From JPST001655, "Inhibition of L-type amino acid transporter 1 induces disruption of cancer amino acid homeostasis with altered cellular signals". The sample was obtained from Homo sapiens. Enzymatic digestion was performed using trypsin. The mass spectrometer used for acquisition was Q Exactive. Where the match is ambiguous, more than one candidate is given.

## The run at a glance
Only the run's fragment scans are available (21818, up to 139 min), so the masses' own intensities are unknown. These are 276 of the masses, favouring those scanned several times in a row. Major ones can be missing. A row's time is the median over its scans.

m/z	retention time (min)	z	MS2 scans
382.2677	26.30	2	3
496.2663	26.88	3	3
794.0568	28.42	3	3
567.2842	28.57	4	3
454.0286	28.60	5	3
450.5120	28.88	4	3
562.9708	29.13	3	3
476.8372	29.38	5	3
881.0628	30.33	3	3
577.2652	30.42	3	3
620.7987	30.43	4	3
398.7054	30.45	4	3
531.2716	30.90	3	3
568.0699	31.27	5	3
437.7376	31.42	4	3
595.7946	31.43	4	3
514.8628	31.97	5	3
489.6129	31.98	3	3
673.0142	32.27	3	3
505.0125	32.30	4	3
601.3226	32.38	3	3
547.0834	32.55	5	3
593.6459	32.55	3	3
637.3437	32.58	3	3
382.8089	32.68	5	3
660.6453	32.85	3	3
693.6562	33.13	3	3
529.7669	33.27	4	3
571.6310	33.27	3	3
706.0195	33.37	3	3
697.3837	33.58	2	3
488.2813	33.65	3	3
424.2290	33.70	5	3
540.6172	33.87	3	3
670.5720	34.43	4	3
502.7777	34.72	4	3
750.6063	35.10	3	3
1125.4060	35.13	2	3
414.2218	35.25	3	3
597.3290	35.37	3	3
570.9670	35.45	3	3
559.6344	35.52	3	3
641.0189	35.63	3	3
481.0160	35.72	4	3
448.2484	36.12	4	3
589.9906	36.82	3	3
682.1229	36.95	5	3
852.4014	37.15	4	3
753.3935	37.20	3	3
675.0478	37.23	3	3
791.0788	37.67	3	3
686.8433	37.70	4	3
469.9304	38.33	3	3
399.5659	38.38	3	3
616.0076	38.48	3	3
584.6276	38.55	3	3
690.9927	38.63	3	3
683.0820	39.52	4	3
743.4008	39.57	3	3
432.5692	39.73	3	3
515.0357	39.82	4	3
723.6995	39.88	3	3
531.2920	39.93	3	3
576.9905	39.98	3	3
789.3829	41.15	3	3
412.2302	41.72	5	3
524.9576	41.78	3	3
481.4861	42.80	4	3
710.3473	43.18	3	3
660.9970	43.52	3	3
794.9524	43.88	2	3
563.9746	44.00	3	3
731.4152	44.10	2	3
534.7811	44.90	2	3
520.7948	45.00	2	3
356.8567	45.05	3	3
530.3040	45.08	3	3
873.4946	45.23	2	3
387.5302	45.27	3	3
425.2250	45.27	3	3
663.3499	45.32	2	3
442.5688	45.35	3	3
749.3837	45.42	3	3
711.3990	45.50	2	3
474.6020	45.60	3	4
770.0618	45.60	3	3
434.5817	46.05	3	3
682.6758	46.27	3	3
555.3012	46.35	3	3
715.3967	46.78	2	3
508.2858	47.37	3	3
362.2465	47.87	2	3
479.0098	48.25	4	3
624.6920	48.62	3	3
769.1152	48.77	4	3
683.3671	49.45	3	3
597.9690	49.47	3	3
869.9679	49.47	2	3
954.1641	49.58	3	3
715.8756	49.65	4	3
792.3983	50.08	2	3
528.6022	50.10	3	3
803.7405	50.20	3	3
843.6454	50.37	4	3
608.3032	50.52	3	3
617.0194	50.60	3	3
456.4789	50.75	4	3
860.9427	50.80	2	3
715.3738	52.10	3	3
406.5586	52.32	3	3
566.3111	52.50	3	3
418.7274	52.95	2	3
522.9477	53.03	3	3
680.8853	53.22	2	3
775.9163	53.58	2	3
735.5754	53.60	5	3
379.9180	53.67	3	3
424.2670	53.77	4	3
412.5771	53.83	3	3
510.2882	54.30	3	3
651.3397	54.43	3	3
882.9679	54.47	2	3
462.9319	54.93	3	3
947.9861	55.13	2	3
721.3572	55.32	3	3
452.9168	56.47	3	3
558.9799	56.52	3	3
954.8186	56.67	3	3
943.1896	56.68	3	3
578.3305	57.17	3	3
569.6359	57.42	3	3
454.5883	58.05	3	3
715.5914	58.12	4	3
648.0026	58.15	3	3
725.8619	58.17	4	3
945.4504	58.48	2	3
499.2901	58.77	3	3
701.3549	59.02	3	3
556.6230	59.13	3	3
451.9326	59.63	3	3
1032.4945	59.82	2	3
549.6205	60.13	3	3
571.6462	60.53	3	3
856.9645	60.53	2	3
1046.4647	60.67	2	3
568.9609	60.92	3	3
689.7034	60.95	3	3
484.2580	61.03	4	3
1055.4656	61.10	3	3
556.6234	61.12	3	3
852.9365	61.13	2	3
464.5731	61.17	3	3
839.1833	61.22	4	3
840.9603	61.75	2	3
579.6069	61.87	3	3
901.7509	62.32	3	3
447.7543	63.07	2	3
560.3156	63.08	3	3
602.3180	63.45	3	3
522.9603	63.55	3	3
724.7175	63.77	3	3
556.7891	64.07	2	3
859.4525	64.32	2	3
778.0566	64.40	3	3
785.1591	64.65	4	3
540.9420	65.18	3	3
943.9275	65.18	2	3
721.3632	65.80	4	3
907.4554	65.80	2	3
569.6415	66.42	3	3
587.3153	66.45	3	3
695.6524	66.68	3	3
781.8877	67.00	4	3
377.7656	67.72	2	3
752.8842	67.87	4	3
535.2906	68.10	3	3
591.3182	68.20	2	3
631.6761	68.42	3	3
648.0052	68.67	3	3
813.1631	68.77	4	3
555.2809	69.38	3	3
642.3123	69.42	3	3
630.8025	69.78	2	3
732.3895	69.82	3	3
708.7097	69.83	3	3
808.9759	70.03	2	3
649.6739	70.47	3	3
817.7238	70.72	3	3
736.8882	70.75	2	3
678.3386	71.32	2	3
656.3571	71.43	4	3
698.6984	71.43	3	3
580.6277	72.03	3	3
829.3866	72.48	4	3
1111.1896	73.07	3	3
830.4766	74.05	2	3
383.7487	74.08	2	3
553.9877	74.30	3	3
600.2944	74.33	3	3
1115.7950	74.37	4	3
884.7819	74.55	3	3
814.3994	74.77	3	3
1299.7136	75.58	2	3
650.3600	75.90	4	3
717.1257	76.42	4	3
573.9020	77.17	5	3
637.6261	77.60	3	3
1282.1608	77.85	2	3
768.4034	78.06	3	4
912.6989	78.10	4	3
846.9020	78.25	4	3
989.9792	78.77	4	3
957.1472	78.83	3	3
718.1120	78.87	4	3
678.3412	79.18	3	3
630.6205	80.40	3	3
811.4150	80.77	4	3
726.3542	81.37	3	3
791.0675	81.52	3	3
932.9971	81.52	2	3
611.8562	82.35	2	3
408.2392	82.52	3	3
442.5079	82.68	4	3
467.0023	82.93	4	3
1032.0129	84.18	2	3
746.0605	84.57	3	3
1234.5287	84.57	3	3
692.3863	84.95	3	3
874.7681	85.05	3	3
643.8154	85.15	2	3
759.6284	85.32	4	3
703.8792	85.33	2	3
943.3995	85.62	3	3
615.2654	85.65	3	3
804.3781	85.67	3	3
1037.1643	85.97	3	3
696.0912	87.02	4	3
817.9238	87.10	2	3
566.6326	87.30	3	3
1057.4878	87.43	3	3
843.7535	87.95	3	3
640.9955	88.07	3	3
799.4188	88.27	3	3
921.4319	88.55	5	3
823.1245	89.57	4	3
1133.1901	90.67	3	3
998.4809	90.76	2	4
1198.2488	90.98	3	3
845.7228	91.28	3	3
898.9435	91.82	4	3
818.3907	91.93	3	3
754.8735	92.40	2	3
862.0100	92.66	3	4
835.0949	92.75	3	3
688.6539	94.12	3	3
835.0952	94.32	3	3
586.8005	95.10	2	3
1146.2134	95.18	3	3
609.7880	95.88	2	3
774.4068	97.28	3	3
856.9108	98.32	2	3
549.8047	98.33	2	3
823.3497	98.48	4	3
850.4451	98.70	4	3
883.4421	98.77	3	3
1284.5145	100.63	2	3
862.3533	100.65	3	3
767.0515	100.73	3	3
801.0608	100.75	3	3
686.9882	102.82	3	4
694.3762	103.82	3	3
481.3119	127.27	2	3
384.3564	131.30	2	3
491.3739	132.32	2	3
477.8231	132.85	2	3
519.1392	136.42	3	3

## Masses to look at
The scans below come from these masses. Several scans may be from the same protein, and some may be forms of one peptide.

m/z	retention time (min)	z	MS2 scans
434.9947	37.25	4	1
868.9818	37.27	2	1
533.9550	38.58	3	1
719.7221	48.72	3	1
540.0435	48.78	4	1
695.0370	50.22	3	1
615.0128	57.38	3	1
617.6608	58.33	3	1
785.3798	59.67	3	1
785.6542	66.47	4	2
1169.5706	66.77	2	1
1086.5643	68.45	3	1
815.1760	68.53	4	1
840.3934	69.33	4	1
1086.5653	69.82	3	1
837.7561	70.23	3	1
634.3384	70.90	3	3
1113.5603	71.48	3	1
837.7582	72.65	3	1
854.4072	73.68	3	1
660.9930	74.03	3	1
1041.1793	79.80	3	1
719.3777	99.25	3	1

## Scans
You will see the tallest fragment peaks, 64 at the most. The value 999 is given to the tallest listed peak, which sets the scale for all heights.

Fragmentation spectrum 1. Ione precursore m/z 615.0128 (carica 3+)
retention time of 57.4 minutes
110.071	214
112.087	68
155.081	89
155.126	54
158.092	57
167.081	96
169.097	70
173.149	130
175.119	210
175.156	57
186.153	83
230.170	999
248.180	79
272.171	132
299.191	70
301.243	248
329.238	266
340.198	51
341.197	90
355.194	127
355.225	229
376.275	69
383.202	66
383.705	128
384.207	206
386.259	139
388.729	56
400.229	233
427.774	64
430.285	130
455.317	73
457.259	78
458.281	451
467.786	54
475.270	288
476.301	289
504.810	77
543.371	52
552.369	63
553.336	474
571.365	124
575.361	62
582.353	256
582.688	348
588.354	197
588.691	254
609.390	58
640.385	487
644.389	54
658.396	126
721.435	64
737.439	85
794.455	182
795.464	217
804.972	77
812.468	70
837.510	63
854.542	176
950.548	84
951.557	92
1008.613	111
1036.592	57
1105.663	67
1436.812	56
Peak assignments:
175.12,y1
400.23,y4
854.54,y6
427.77,y6++
476.30,y7++
1008.61,y8
504.81,y8++
1105.66,y9
553.34,y9++
329.24,b1
458.28,b2
571.37,b3
158.09,y1-NH3
383.20,y4-NH3
837.51,y6-NH3
467.79,y7-NH3++
644.39,y11-H3PO4++
640.39,b4-H3PO4
737.44,b5-H3PO4
794.46,b6-H3PO4
301.24,a1
430.29,a2
543.37,a3
582.35,p-H3PO4+++
155.08,PG internal
169.10,PA internal
455.32,PK(tmt) internal
552.37,PPK(tmt) internal
609.39,GPPK(tmt) internal
112.09,imm R-NH3
230.17,tag ion
582.69,p-H3PO4+++ isotope
Top hit: (tmt)-VELS(ph)PGPPK(tmt)PAGR (prob. 99%)

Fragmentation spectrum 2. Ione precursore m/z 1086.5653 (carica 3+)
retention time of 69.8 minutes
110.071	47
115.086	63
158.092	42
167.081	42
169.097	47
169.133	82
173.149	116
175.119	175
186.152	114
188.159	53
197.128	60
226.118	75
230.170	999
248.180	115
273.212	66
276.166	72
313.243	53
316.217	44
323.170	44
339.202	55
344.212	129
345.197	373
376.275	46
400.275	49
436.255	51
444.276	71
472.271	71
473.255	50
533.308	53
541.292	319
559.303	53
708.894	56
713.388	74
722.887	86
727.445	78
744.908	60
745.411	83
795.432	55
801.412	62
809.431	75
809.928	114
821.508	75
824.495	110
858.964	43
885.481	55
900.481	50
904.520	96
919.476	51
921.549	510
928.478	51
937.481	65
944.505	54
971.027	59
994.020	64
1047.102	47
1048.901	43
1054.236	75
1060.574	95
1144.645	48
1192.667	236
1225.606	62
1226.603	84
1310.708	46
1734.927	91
Peak assignments:
175.12,y1
276.17,y2
727.45,y6
824.50,y7
921.55,y8
1192.67,y11
1734.93,y17
344.21,b1
472.27,b2
158.09,y1-NH3
904.52,y8-NH3
858.96,y17-H2O++
541.29,b3-H3PO4
713.39,b9-H3PO4++
316.22,a1
444.28,a2
323.17,PPQ internal
339.20,PQL internal
436.26,PPQL internal
533.31,PPPQL internal
885.48,PTEAEK(tmt) internal
230.17,tag ion
Top hit: (tmt)-NQS(ph)PTEAEK(tmt)PASSSLPSSPPPQLLTR (prob. 45%); (tmt)-NQSPT(ph)EAEK(tmt)PASSSLPSSPPPQLLTR (prob. 40%)
The doubt is over which residue is modified.

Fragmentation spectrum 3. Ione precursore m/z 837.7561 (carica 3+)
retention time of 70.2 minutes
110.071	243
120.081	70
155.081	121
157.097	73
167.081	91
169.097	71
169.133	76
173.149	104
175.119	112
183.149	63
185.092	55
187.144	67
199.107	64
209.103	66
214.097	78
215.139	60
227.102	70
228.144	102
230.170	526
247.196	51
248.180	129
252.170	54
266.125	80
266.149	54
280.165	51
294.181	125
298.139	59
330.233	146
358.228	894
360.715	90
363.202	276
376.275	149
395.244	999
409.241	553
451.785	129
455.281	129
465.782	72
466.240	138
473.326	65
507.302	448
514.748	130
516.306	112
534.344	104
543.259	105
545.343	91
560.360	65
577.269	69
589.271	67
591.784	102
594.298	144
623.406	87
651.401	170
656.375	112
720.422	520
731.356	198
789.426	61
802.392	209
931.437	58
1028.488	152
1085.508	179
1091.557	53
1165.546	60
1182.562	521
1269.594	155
Peak assignments:
175.12,y1
466.24,y4
594.30,y5
731.36,y6
802.39,y7
931.44,y8
1028.49,y9
514.75,y9++
1085.51,y10
543.26,y10++
1182.56,y11
591.78,y11++
1269.59,y12
358.23,b1
455.28,b2
651.40,b4
577.27,y5-NH3
1165.55,y11-NH3
720.42,b5-H3PO4
330.23,a1
623.41,a4
155.08,PG internal
157.10,SP-CO internal
167.08,SP-H2O internal
185.09,SP internal
187.14,LT-CO internal
199.11,PE-CO internal
209.10,AH internal
215.14,LT internal
227.10,PE internal
266.13,HQ internal
294.18,PPV internal
298.14,PEA internal
589.27,PGPEAH internal
110.07,imm H
120.08,imm F
230.17,tag ion
Top hit: (tmt)-QPPVS(ph)PLTLSPGPEAHQGFSR (prob. 99%)

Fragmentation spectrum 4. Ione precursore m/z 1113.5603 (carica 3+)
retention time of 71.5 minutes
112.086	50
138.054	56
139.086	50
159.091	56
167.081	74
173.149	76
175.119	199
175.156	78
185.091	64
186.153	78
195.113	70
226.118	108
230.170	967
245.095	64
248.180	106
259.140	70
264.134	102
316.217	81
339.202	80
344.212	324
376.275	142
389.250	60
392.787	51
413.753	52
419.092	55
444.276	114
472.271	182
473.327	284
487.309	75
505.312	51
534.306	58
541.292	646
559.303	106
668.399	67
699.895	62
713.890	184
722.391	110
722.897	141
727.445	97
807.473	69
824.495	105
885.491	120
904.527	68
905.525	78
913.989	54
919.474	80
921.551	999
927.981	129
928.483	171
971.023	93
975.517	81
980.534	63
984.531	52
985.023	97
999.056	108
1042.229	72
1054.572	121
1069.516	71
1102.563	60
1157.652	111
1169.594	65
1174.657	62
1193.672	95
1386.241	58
Peak assignments:
175.12,y1
389.25,y3
727.45,y6
824.50,y7
921.55,y8
344.21,b1
472.27,b2
559.30,b3
722.39,b9++
259.14,y2-NH3
807.47,y7-NH3
904.53,y8-NH3
1174.66,y11-H3PO4
541.29,b3-H2O
927.98,b14-H3PO4++
984.53,b15-H3PO4++
316.22,a1
444.28,a2
167.08,SP-H2O internal
185.09,SP internal
195.11,PP internal
226.12,PQ internal
339.20,PQL internal
487.31,EK(tmt) internal
885.49,PTEAEK(tmt) internal
112.09,imm R-NH3
230.17,tag ion
722.90,b9++ isotope
905.53,y8-NH3 isotope
928.48,b14-H3PO4++ isotope
Top hit: (tmt)-NQSPTEAEK(tmt)PASSS(ph)LPSS(ph)PPPQLLTR with an M+1 precursor (prob. 25%); (tmt)-NQSPTEAEK(tmt)PASS(ph)SLPSS(ph)PPPQLLTR with an M+1 precursor (prob. 15%); (tmt)-NQSPTEAEK(tmt)PAS(ph)SSLPSS(ph)PPPQLLTR with an M+1 precursor (prob. 15%); (tmt)-NQS(ph)PTEAEK(tmt)PASSSLPSS(ph)PPPQLLTR with an M+1 precursor (prob. 10%)
The doubt is over which residue is modified.

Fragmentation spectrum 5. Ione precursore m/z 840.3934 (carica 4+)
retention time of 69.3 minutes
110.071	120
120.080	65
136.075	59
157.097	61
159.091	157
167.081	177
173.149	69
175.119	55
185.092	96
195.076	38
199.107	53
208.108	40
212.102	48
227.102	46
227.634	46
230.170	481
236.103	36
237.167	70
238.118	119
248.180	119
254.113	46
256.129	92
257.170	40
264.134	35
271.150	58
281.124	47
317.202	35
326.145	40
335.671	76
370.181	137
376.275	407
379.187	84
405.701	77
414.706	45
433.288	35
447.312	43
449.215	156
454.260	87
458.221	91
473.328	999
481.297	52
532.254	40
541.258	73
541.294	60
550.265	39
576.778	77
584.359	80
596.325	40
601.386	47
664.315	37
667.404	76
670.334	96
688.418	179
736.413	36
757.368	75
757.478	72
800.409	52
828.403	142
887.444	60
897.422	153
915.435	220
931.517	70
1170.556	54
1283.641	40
Peak assignments:
376.28,y1
473.33,y2
237.17,y2++
601.39,y3
688.42,y4
931.52,y6
317.20,b1
454.26,b2
227.63,b2++
541.29,b3
271.15,b3++
670.33,b4
335.67,b4++
757.37,b5
379.19,b5++
828.40,b6
414.71,b6++
915.44,b7
458.22,b7++
550.27,b9++
1170.56,b10
1283.64,b11
584.36,y3-NH3
370.18,b5-H2O++
405.70,b6-H2O++
897.42,b7-H2O
449.22,b7-H2O++
541.26,b9-H2O++
576.78,b10-H2O++
800.41,a6
887.44,a7
157.10,SP-CO internal
167.08,SP-H2O internal
185.09,SP internal
199.11,PT internal
212.10,PN internal
238.12,ASP-H2O internal
256.13,ASP internal
326.15,PNN internal
110.07,imm H
159.09,imm W
230.17,tag ion
Top hit: (tmt)-SHSESASPSALSSS(ph)PNNLS(ph)PTGWSQPK(tmt) (prob. 40%); (tmt)-SHSESASPSALS(ph)SSPNNLS(ph)PTGWSQPK(tmt) (prob. 10%); (tmt)-SHSESASPSALSS(ph)SPNNLS(ph)PTGWSQPK(tmt) (prob. 10%); (tmt)-SHSESASPSALS(ph)SS(ph)PNNLSPTGWSQPK(tmt) (prob. 10%)
The doubt is over which residue is modified.

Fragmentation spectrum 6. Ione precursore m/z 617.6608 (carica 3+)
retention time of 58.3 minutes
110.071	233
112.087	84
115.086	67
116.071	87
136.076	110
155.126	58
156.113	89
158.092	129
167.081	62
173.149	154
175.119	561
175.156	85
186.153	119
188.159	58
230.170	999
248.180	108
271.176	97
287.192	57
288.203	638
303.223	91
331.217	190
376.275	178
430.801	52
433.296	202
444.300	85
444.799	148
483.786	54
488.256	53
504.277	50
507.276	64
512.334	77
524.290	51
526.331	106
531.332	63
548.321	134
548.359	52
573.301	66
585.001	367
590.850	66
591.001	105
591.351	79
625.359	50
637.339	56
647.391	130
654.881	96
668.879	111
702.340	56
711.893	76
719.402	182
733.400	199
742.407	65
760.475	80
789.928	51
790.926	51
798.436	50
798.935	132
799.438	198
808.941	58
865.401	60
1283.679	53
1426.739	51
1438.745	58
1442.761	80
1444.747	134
Peak assignments:
175.12,y1
288.20,y2
504.28,y4
331.22,b1
444.30,b2
531.33,b3
444.80,b4++
526.33,b5++
590.85,b6++
158.09,y1-NH3
271.18,y2-NH3
573.30,y5-H3PO4
702.34,y6-H3PO4
865.40,y7-H3PO4
711.89,y10-H3PO4++
625.36,b7-H3PO4++
668.88,b8-H3PO4++
733.40,b9-H3PO4++
303.22,a1
585.00,p-H3PO4+++
112.09,imm R-NH3
136.08,imm Y
230.17,tag ion
591.35,b6++ isotope
Top hit: (tmt)-TLSK(tmt)YES(ph)SEIR (prob. 98%)

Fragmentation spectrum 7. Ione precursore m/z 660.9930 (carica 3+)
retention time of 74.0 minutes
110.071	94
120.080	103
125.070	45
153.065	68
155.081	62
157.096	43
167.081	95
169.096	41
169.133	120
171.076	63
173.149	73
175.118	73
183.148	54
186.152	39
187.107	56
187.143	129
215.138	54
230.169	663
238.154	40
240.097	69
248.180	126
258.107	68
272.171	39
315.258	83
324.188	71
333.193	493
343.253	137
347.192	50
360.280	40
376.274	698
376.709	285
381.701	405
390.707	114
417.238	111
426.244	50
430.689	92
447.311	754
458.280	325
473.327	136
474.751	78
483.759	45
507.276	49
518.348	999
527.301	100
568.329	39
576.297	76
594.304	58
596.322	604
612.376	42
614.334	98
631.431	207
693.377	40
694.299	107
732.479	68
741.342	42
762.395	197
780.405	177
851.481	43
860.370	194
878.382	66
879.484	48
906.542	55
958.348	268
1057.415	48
Peak assignments:
376.27,y1
447.31,y2
518.35,y3
631.43,y4
732.48,y5
906.54,y7
343.25,b1
458.28,b2
527.30,b3-H3PO4
694.30,b4-H3PO4
878.38,b6-H3PO4
958.35,b6-H2O
1057.42,b7-H2O
315.26,a1
230.17,tag ion
Top hit: (tmt)-LDS(ph)S(ph)PSVSSTLAAK(tmt) (prob. 85%); (tmt)-LDSS(ph)PS(ph)VSSTLAAK(tmt) (prob. 5%)
The doubt is over which residue is modified.

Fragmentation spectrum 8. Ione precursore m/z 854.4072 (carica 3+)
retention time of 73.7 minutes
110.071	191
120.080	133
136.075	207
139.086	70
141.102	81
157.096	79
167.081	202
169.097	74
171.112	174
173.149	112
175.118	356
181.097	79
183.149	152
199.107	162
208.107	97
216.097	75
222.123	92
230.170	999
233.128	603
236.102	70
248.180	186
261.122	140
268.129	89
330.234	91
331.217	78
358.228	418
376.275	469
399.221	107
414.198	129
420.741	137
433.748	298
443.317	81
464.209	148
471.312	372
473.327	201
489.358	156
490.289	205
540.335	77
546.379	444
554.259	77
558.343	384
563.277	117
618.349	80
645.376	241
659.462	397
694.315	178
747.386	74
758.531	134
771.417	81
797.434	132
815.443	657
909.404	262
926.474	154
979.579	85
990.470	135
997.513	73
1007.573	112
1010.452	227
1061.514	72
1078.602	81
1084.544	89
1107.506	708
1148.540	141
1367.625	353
Peak assignments:
175.12,y1
464.21,y4
563.28,y5
694.32,y6
909.40,y8
1010.45,y9
1107.51,y10
554.26,y10++
1367.63,y12
358.23,b1
471.31,b2
558.34,b3
645.38,b4
540.34,b3-H2O
815.44,b6-H3PO4
330.23,a1
443.32,a2
414.20,PTSQ internal
136.08,imm Y
230.17,tag ion
Top hit: (tmt)-QLSSTS(ph)PLAPYPTSQMVSSDR (prob. 55%); (tmt)-QLSST(ph)SPLAPYPTSQMVSSDR (prob. 45%)
The doubt is over which residue is modified.

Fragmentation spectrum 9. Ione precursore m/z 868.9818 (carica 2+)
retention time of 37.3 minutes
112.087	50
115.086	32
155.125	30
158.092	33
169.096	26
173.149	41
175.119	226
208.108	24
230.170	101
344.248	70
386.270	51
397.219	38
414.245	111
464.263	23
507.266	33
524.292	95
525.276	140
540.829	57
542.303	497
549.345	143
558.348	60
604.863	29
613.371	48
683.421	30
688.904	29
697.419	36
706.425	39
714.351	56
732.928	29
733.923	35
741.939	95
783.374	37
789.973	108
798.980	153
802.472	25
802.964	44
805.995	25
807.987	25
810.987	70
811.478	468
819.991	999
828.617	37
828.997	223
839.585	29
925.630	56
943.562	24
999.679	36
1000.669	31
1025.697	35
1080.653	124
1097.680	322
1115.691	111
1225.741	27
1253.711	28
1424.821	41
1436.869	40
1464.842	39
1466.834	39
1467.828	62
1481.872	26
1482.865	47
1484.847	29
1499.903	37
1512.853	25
Peak assignments:
175.12,y1
414.25,y4
542.30,y5
714.35,y7
386.27,b1
158.09,y1-NH3
397.22,y4-NH3
525.28,y5-NH3
783.37,y8-H3PO4
1253.71,y10-H3PO4
839.59,b3-NH3
925.63,b4-H3PO4
1097.68,b6-H3PO4
549.35,b6-H3PO4++
1225.74,b7-H3PO4
613.37,b7-H3PO4++
697.42,b9-H3PO4++
828.62,a3
819.99,p-H3PO4++
169.10,PA internal
112.09,imm R-NH3
230.17,tag ion
Top hit: (tmt)-RK(tmt)LS(ph)GDQPAAR (prob. 99%)

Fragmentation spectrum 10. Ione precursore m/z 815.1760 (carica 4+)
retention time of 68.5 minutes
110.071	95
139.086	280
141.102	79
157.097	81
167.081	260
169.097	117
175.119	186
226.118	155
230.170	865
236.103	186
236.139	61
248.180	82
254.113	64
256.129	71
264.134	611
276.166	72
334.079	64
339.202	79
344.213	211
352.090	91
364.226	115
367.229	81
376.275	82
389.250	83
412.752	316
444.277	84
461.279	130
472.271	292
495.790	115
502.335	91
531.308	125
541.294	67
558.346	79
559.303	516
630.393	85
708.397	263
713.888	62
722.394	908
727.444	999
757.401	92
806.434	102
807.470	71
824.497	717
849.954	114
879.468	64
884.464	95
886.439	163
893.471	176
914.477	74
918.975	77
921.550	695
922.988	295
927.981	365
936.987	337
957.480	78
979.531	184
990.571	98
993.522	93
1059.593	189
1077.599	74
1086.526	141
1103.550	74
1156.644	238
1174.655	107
Peak assignments:
175.12,y1
276.17,y2
389.25,y3
502.34,y4
630.39,y5
727.44,y6
364.23,y6++
824.50,y7
412.75,y7++
921.55,y8
461.28,y8++
344.21,b1
472.27,b2
559.30,b3
757.40,b5
886.44,b6
957.48,b7
1086.53,b8
722.39,b9++
806.43,b11++
849.95,b12++
893.47,b13++
936.99,b14++
993.52,b15++
807.47,y7-NH3
990.57,y9-H3PO4
495.79,y9-H3PO4++
1077.60,y10-H3PO4
1174.66,y11-H3PO4
541.29,b3-H2O
713.89,b9-NH3++
884.46,b13-H2O++
927.98,b14-H2O++
444.28,a2
531.31,a3
141.10,PA-CO internal
169.10,PA internal
226.12,PQ internal
256.13,PAS internal
334.08,PSS(ph)-H2O internal
339.20,PQL internal
352.09,PSS(ph) internal
558.35,AEK(tmt) internal
230.17,tag ion
Top hit: (tmt)-NQSPTEAEK(tmt)PASSSLPSS(ph)PPPQLLTR (prob. 98%)

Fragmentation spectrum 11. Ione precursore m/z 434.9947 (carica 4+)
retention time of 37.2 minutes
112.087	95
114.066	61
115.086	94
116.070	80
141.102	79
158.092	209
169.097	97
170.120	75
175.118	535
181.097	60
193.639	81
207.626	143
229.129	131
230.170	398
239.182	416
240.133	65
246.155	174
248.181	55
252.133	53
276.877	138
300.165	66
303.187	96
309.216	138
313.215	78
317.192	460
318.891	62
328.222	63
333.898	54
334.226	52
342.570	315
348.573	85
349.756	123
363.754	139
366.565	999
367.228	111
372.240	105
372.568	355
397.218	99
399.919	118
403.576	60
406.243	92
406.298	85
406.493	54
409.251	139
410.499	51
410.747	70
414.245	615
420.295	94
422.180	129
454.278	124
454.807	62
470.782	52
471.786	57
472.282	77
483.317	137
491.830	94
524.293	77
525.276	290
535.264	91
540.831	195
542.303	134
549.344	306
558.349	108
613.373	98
Same neutral mass as scan 9, at another charge and at about the same time. The peaks in common include that scan's y1, y4 and y5.
Peak assignments:
175.12,y1
246.16,y2
317.19,y3
414.25,y4
207.63,y4++
542.30,y5
193.64,b1++
158.09,y1-NH3
229.13,y2-NH3
300.17,y3-NH3
397.22,y4-NH3
525.28,y5-NH3
363.75,b2-NH3++
420.30,b3-NH3++
491.83,b5-H3PO4++
549.34,b6-H3PO4++
613.37,b7-H3PO4++
410.50,p-H3PO4++++
240.13,PAA internal
112.09,imm R-NH3
230.17,tag ion
410.75,p-H3PO4++++ isotope
Top hit: (tmt)-RK(tmt)LS(ph)GDQPAAR (prob. 99%)

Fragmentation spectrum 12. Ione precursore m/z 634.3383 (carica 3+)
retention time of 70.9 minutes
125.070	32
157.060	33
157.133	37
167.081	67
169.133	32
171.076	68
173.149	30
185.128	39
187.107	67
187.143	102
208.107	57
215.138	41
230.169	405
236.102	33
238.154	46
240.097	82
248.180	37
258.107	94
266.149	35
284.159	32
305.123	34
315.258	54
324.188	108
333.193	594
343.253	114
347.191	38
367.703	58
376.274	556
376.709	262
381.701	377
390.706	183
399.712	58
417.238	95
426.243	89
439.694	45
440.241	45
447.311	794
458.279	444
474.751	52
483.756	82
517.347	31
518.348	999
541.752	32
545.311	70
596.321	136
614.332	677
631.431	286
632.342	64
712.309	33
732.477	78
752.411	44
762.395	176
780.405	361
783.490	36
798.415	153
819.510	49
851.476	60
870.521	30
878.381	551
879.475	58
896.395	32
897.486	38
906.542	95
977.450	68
Compared with scan 7, the neutral mass is about 79.96 Da lighter. Recurring here: that scan's b1, b2, y1, y2, y3, y4, y5 and y7.
Peak assignments:
376.27,y1
447.31,y2
518.35,y3
631.43,y4
732.48,y5
819.51,y6
906.54,y7
343.25,b1
458.28,b2
545.31,b3
712.31,b4
896.40,b6
614.33,b4-H3PO4
798.42,b6-H3PO4
878.38,b6-H2O
897.49,b7-H3PO4
977.45,b7-H2O
315.26,a1
157.13,LA-CO internal
185.13,LA internal
187.11,SV internal
187.14,TL-CO internal
215.14,TL internal
266.15,PSV-H2O internal
284.16,PSV internal
230.17,tag ion
Top hit: (tmt)-LDSS(ph)PSVSSTLAAK(tmt) (prob. 98%)

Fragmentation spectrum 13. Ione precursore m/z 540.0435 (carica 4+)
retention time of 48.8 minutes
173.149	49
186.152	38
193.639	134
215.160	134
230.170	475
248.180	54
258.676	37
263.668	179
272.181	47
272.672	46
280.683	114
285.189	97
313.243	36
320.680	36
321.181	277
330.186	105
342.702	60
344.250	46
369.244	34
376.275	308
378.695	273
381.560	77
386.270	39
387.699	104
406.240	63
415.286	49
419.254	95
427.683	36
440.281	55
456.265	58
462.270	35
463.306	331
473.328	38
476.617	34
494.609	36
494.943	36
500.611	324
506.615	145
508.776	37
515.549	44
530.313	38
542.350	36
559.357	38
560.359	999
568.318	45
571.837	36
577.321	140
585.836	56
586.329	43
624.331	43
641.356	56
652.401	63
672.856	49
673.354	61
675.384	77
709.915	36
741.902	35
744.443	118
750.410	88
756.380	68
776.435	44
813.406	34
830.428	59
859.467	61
Peak assignments:
376.28,y1
463.31,y2
560.36,y3
280.68,y3++
675.38,y4
776.44,y5
652.40,y8++
709.92,y9++
386.27,b1
193.64,b1++
427.68,b5++
542.35,y3-H2O
440.28,b2-NH3
263.67,b3-H3PO4++
641.36,b4-H3PO4
321.18,b4-H3PO4++
756.38,b5-H3PO4
378.70,b5-H3PO4++
813.41,b6-H3PO4
585.84,b7-H3PO4++
750.41,b10-H3PO4++
515.55,p-H3PO4++++
415.29,GK(tmt) internal
530.31,DGK(tmt) internal
230.17,tag ion
Top hit: (tmt)-RAS(ph)DDGK(tmt)LTDPSK(tmt) (prob. 99%)

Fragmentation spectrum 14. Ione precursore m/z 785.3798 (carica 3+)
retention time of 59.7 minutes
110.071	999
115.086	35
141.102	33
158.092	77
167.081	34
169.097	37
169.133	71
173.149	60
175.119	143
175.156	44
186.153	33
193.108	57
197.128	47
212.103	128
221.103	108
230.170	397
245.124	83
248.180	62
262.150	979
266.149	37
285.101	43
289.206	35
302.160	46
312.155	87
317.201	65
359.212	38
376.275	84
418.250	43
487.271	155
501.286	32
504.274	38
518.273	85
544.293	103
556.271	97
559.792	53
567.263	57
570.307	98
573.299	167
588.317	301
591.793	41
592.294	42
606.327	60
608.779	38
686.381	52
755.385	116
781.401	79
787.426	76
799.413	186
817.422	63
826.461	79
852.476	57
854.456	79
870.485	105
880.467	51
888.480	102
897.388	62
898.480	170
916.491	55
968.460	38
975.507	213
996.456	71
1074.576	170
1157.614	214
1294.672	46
Peak assignments:
175.12,y1
262.15,y2
573.30,y5
686.38,y6
787.43,y7
888.48,y8
975.51,y9
1074.58,y10
317.20,b1
418.25,b2
897.39,b6
996.46,b7
567.26,b8++
158.09,y1-NH3
245.12,y2-NH3
556.27,y5-NH3
1157.61,y11-CH4SO
1294.67,y12-CH4SO
487.27,b3-H3PO4
588.32,b4-H3PO4
799.41,b6-H3PO4
898.48,b7-H3PO4
518.27,b8-H3PO4++
591.79,b9-H3PO4++
289.21,a1
968.46,a7
169.13,PV-CO internal
197.13,PV internal
212.10,PN internal
285.10,HM(ox) internal
312.16,PVD internal
110.07,imm H
230.17,tag ion
592.29,b9-H3PO4++ isotope
Top hit: (tmt)-STS(ph)TPNVHM(ox)VSTTLPVDSR (prob. 50%); (tmt)-STST(ph)PNVHM(ox)VSTTLPVDSR (prob. 45%)
The doubt is over which residue is modified.

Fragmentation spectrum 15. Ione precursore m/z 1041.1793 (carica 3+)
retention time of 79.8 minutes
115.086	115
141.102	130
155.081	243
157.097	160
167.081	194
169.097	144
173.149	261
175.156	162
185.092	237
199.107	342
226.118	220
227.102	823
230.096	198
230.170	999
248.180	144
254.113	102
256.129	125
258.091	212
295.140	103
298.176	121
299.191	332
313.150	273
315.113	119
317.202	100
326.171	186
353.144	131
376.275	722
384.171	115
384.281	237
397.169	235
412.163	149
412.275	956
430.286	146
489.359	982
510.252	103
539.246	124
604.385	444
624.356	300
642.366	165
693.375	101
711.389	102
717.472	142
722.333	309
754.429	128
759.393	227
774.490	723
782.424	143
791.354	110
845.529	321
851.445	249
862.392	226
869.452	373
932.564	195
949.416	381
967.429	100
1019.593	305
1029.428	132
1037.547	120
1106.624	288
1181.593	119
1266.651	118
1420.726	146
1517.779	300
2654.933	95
Peak assignments:
376.28,y1
489.36,y2
604.39,y3
717.47,y4
774.49,y5
845.53,y6
932.56,y7
1019.59,y8
1106.62,y9
1266.65,y10
1420.73,y12
1517.78,y13
759.39,y13++
397.17,b1
510.25,b2
722.33,b4
967.43,b7
412.28,b2-H3PO4
624.36,b4-H3PO4
711.39,b5-H3PO4
791.35,b5-H2O
782.42,b6-H3PO4
862.39,b6-H2O
869.45,b7-H3PO4
949.42,b7-H2O
1037.55,b9-H3PO4
1181.59,b11-H3PO4
141.10,PA-CO internal
155.08,PG internal
157.10,SP-CO internal
167.08,SP-H2O internal
169.10,PA internal
185.09,SP internal
199.11,PE-CO internal
226.12,PAG internal
227.10,PE internal
230.10,PC(cam)-CO internal
256.13,ASP internal
258.09,PC(cam) internal
313.15,SPAG internal
315.11,GPC(cam) internal
326.17,LPD internal
412.16,PGPC(cam) internal
539.25,PAGSPE internal
230.17,tag ion
Top hit: (tmt)-S(ph)LPDSASPAGSPEVPGPC(cam)SSSAGLDLK(tmt) (prob. 98%)

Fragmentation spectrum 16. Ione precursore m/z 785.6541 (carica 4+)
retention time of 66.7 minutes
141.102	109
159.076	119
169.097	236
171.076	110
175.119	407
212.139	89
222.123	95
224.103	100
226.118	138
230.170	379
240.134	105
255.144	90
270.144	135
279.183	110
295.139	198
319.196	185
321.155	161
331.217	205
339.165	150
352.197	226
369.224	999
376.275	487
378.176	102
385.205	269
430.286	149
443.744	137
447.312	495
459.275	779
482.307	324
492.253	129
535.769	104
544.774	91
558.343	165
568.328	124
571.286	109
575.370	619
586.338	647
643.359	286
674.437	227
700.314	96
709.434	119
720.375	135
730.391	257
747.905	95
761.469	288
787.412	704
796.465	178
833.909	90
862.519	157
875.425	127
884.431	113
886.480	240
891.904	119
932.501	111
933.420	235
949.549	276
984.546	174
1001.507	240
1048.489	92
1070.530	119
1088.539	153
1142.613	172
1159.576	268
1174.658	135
Peak assignments:
376.28,y1
447.31,y2
575.37,y3
674.44,y4
761.47,y5
862.52,y6
949.55,y7
1174.66,y9
331.22,b1
459.28,b2
643.36,b4
730.39,b5
787.41,b6
886.48,b7
1001.51,b8
1088.54,b9
1159.58,b10
430.29,y2-NH3
558.34,y3-NH3
1070.53,b9-H2O
141.10,PA-CO internal
159.08,SA internal
169.10,PA internal
226.12,QP internal
270.14,PAT internal
230.17,tag ion
Top hit: (tmt)-TQPSSGVDSAVGTLPATS(ph)PQSTSVQAK(tmt) (prob. 65%); (tmt)-TQPSSGVDSAVGT(ph)LPATSPQSTSVQAK(tmt) (prob. 20%); (tmt)-TQPSSGVDSAVGTLPAT(ph)SPQSTSVQAK(tmt) (prob. 10%)
The doubt is over which residue is modified.

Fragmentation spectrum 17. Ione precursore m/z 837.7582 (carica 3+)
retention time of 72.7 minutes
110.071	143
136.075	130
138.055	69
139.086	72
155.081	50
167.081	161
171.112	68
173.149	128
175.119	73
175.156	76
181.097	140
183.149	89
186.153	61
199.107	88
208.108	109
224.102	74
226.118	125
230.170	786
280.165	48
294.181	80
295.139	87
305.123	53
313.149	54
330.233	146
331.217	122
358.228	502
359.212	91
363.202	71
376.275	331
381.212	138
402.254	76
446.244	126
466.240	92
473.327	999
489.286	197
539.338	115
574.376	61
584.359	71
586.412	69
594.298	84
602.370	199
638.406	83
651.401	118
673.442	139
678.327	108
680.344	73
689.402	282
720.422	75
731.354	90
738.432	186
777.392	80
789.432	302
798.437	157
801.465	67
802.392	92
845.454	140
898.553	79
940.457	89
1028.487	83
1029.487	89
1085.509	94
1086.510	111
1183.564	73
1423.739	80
Peak assignments:
175.12,y1
466.24,y4
594.30,y5
731.35,y6
802.39,y7
1028.49,y9
1085.51,y10
358.23,b1
651.40,b4
738.43,b5
720.42,b5-H2O
330.23,a1
110.07,imm H
230.17,tag ion
1029.49,y9 isotope
1086.51,y10 isotope
Top hit: (tmt)-QPPVSPLTLS(ph)PGPEAHQGFSR (prob. 45%); (tmt)-QPPVSPLT(ph)LSPGPEAHQGFSR (prob. 40%); (tmt)-QPPVS(ph)PLTLSPGPEAHQGFSR (prob. 15%)
The doubt is over which residue is modified.

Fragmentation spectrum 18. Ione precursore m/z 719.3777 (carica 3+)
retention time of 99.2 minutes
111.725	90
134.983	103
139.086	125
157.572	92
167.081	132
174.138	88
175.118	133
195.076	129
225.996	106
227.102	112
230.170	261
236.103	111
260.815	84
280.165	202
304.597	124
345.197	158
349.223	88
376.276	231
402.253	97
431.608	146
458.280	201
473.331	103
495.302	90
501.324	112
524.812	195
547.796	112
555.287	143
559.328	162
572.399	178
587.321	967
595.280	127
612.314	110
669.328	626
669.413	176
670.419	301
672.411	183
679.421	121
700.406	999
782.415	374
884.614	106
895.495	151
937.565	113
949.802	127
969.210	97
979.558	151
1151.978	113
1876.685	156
Peak assignments:
175.12,y1
555.29,y5
612.31,y6
669.33,y7
782.42,y8
895.50,y9
345.20,b1
458.28,b2
587.32,b3
700.41,b4
595.28,y6-NH3
979.56,b7-H3PO4
559.33,a3
672.41,a4
227.10,PE internal
230.17,tag ion
Top hit: (tmt)-DLELPLS(ph)PSLLGGPGPER (prob. 90%); (tmt)-DLELPLSPS(ph)LLGGPGPER (prob. 5%)
The doubt is over which residue is modified.

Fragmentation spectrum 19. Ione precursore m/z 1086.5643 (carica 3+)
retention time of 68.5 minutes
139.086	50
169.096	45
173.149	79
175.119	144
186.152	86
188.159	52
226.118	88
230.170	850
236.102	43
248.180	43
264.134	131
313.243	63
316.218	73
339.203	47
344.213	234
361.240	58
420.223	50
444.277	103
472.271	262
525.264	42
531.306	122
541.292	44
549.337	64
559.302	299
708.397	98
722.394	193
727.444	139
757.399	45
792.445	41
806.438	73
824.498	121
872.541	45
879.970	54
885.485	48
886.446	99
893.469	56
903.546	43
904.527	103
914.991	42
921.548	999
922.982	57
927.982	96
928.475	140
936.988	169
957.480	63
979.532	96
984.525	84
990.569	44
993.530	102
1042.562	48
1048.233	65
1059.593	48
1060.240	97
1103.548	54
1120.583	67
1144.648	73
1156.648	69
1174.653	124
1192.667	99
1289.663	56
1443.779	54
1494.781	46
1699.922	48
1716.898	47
Same neutral mass as scan 10, in a different charge state and at about the same time. Shared peaks include scan 10's b11++, b13++, b14++, b15++, y1, y6, y7 and y8.
Peak assignments:
175.12,y1
727.44,y6
824.50,y7
921.55,y8
344.21,b1
472.27,b2
559.30,b3
757.40,b5
886.45,b6
957.48,b7
1443.78,b9
722.39,b9++
806.44,b11++
893.47,b13++
936.99,b14++
993.53,b15++
903.55,y8-H2O
904.53,y8-NH3
990.57,y9-H3PO4
1174.65,y11-H3PO4
541.29,b3-H2O
927.98,b14-H2O++
928.48,b14-NH3++
984.53,b15-H2O++
316.22,a1
444.28,a2
531.31,a3
169.10,PA internal
226.12,PQ internal
339.20,PQL internal
420.22,PPPQ internal
549.34,PPQLL internal
885.49,PTEAEK(tmt) internal
230.17,tag ion
Top hit: (tmt)-NQSPTEAEK(tmt)PASSSLPSS(ph)PPPQLLTR (prob. 95%)

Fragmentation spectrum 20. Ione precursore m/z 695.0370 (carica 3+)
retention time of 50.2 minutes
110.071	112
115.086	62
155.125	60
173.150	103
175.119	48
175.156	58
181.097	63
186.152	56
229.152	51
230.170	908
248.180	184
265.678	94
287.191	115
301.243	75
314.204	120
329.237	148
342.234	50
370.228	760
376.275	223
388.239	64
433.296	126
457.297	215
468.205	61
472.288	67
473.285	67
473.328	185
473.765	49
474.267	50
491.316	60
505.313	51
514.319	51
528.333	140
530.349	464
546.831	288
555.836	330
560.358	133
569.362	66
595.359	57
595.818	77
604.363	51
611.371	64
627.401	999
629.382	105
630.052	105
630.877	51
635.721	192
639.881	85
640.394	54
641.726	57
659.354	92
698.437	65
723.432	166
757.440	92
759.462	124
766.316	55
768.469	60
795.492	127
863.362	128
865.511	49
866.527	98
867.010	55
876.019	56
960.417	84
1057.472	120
Peak assignments:
376.28,y1
433.30,y2
530.35,y3
265.68,y3++
627.40,y4
314.20,y4++
698.44,y5
795.49,y6
287.19,b1
468.21,b2
759.46,y12-H3PO4++
370.23,b2-H3PO4
505.31,b7-H3PO4++
595.82,b8-H3PO4++
569.36,PGK(tmt)G internal
640.39,PGK(tmt)GA internal
230.17,tag ion
Top hit: (tmt)-GT(ph)PGK(tmt)GAT(ph)PAPPGK(tmt) (prob. 99%)

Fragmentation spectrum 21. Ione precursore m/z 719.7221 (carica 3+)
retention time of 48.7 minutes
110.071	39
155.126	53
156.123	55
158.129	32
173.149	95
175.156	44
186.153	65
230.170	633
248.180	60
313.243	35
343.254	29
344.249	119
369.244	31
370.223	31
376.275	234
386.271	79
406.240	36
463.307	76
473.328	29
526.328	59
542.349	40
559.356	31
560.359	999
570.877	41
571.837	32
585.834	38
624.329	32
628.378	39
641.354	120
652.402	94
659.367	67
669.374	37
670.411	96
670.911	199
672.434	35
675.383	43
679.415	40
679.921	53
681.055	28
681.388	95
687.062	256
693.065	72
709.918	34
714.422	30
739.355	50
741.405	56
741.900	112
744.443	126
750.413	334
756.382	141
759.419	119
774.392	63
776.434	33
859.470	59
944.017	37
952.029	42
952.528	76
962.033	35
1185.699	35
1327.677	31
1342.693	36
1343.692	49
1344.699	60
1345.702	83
The same neutral mass as scan 13, at another charge and at about the same time. Shared peaks include scan 13's b1, y1, y2, y3, y4, y5, y8++ and y9++.
Peak assignments:
376.28,y1
463.31,y2
560.36,y3
675.38,y4
776.43,y5
652.40,y8++
709.92,y9++
386.27,b1
542.35,y3-H2O
526.33,b3-H3PO4
641.35,b4-H3PO4
756.38,b5-H3PO4
585.83,b7-H3PO4++
750.41,b10-H3PO4++
687.06,p-H3PO4+++
230.17,tag ion
Top hit: (tmt)-RAS(ph)DDGK(tmt)LTDPSK(tmt) (prob. 99%)

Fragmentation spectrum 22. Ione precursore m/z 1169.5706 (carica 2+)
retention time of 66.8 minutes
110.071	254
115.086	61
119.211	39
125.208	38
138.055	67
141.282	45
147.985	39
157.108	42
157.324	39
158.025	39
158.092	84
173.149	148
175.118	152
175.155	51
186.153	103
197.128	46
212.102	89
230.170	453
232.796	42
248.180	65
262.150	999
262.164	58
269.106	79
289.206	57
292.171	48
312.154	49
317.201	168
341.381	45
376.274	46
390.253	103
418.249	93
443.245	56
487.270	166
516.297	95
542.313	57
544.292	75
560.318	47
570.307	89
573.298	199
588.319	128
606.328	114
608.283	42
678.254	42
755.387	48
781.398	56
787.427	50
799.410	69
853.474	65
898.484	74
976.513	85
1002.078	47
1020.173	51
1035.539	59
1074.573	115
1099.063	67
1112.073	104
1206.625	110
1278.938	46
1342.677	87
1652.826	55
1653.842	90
Peak assignments:
175.12,y1
262.15,y2
573.30,y5
787.43,y7
1074.57,y10
1342.68,y12
1652.83,y15
317.20,b1
418.25,b2
157.11,y1-H2O
158.09,y1-NH3
487.27,b3-H2O
588.32,b4-H3PO4
799.41,b6-H3PO4
898.48,b7-H3PO4
1035.54,b8-H3PO4
289.21,a1
390.25,a2
197.13,PV internal
212.10,PN internal
269.11,HM internal
312.15,PVD internal
110.07,imm H
230.17,tag ion
1653.84,y15 isotope
Top hit: (tmt)-STST(ph)PNVHMVSTTLPVDSR (prob. 60%); (tmt)-STS(ph)TPNVHMVSTTLPVDSR (prob. 40%)
The doubt is over which residue is modified.

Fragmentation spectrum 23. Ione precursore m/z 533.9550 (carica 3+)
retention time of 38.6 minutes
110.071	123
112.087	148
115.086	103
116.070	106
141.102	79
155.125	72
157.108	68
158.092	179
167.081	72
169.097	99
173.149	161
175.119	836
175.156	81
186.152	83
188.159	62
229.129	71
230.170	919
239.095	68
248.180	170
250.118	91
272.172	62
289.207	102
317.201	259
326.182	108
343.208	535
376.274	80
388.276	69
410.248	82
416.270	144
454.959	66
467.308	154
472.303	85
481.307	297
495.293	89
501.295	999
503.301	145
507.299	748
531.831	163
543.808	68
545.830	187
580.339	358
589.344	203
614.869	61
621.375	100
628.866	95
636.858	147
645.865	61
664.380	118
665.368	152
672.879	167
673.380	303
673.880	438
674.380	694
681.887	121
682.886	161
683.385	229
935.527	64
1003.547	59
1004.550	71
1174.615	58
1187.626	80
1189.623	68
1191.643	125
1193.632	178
Peak assignments:
175.12,y1
343.21,y3
317.20,b1
416.27,b2
503.30,b3
481.31,b5++
545.83,b6++
157.11,y1-H2O
158.09,y1-NH3
229.13,y2-NH3
326.18,y3-NH3
543.81,y8-H3PO4++
472.30,b5-H2O++
580.34,b7-H3PO4++
628.87,b8-H3PO4++
664.38,b9-H3PO4++
289.21,a1
388.28,a2
501.30,p-H3PO4+++
112.09,imm R-NH3
230.17,tag ion
Top hit: (tmt)-SVSTK(tmt)ES(ph)PAR (prob. 99%)

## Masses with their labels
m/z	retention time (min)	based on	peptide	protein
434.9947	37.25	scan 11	(tmt)-RK(tmt)LS(ph)GDQPAAR	TCOF1
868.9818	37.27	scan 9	(tmt)-RK(tmt)LS(ph)GDQPAAR	TCOF1
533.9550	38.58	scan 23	(tmt)-SVSTK(tmt)ES(ph)PAR	TCOF1
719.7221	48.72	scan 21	(tmt)-RAS(ph)DDGK(tmt)LTDPSK(tmt)	RAF1
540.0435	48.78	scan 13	(tmt)-RAS(ph)DDGK(tmt)LTDPSK(tmt)	RAF1
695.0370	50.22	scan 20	(tmt)-GT(ph)PGK(tmt)GAT(ph)PAPPGK(tmt)	TCOF1
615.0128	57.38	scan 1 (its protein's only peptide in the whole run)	(tmt)-VELS(ph)PGPPK(tmt)PAGR	RPUSD2 (rests on one peptide)
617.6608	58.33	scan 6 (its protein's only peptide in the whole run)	(tmt)-TLSK(tmt)YES(ph)SEIR	CRELD2 (rests on one peptide)
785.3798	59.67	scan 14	(tmt)-STS(ph)TPNVHM(ox)VSTTLPVDSR (site uncertain)	RAF1
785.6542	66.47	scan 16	(tmt)-TQPSSGVDSAVGTLPATS(ph)PQSTSVQAK(tmt) (site uncertain)	TCOF1
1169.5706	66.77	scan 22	(tmt)-STST(ph)PNVHMVSTTLPVDSR (site uncertain)	RAF1
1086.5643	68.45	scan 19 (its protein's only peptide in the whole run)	(tmt)-NQSPTEAEK(tmt)PASSSLPSS(ph)PPPQLLTR	NUP88 (rests on one peptide)
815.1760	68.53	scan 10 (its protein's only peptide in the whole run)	(tmt)-NQSPTEAEK(tmt)PASSSLPSS(ph)PPPQLLTR	NUP88 (rests on one peptide)
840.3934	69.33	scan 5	(tmt)-SHSESASPSALSSS(ph)PNNLS(ph)PTGWSQPK(tmt) (only a guess)	RAF1, if the peptide is right
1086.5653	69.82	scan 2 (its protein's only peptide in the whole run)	(tmt)-NQS(ph)PTEAEK(tmt)PASSSLPSSPPPQLLTR (site uncertain)	NUP88 (rests on one peptide)
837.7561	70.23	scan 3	(tmt)-QPPVS(ph)PLTLSPGPEAHQGFSR	CRTC3
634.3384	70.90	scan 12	(tmt)-LDSS(ph)PSVSSTLAAK(tmt)	TCOF1
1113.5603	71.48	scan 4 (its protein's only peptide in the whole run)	(tmt)-NQSPTEAEK(tmt)PASSS(ph)LPSS(ph)PPPQLLTR with an M+1 precursor (only a guess)	NUP88, if the peptide is right (rests on one peptide)
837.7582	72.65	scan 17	(tmt)-QPPVSPLTLS(ph)PGPEAHQGFSR (site uncertain)	CRTC3
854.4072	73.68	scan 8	(tmt)-QLSSTS(ph)PLAPYPTSQMVSSDR (site uncertain)	CRTC3
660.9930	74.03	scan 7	(tmt)-LDS(ph)S(ph)PSVSSTLAAK(tmt) (site uncertain)	TCOF1
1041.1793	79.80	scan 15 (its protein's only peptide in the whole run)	(tmt)-S(ph)LPDSASPAGSPEVPGPC(cam)SSSAGLDLK(tmt)	MINDY2 (rests on one peptide)
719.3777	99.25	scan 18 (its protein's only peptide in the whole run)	(tmt)-DLELPLS(ph)PSLLGGPGPER (site uncertain)	ELK1 (rests on one peptide)

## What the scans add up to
- Scans 3, 8 and 17: 2 peptides of CREB-regulated transcription coactivator 3 (CRTC3, Q6UUV7). These scans cover residues 387-428 of its 619 residues.
- Scans 7, 9, 11, 12, 16, 20 and 23: 5 peptides of Treacle protein (TCOF1, Q13428). These scans cover residues 227-236, 309-322, 1094-1120, 1225-1238 and 1347-1357 of its 1488 residues.
- Scans 13, 14, 21 and 22: 2 peptides of RAF proto-oncogene serine/threonine-protein kinase (RAF1, P04049). These scans cover residues 41-53 and 257-275 of its 648 residues. Scan 5 may belong here too.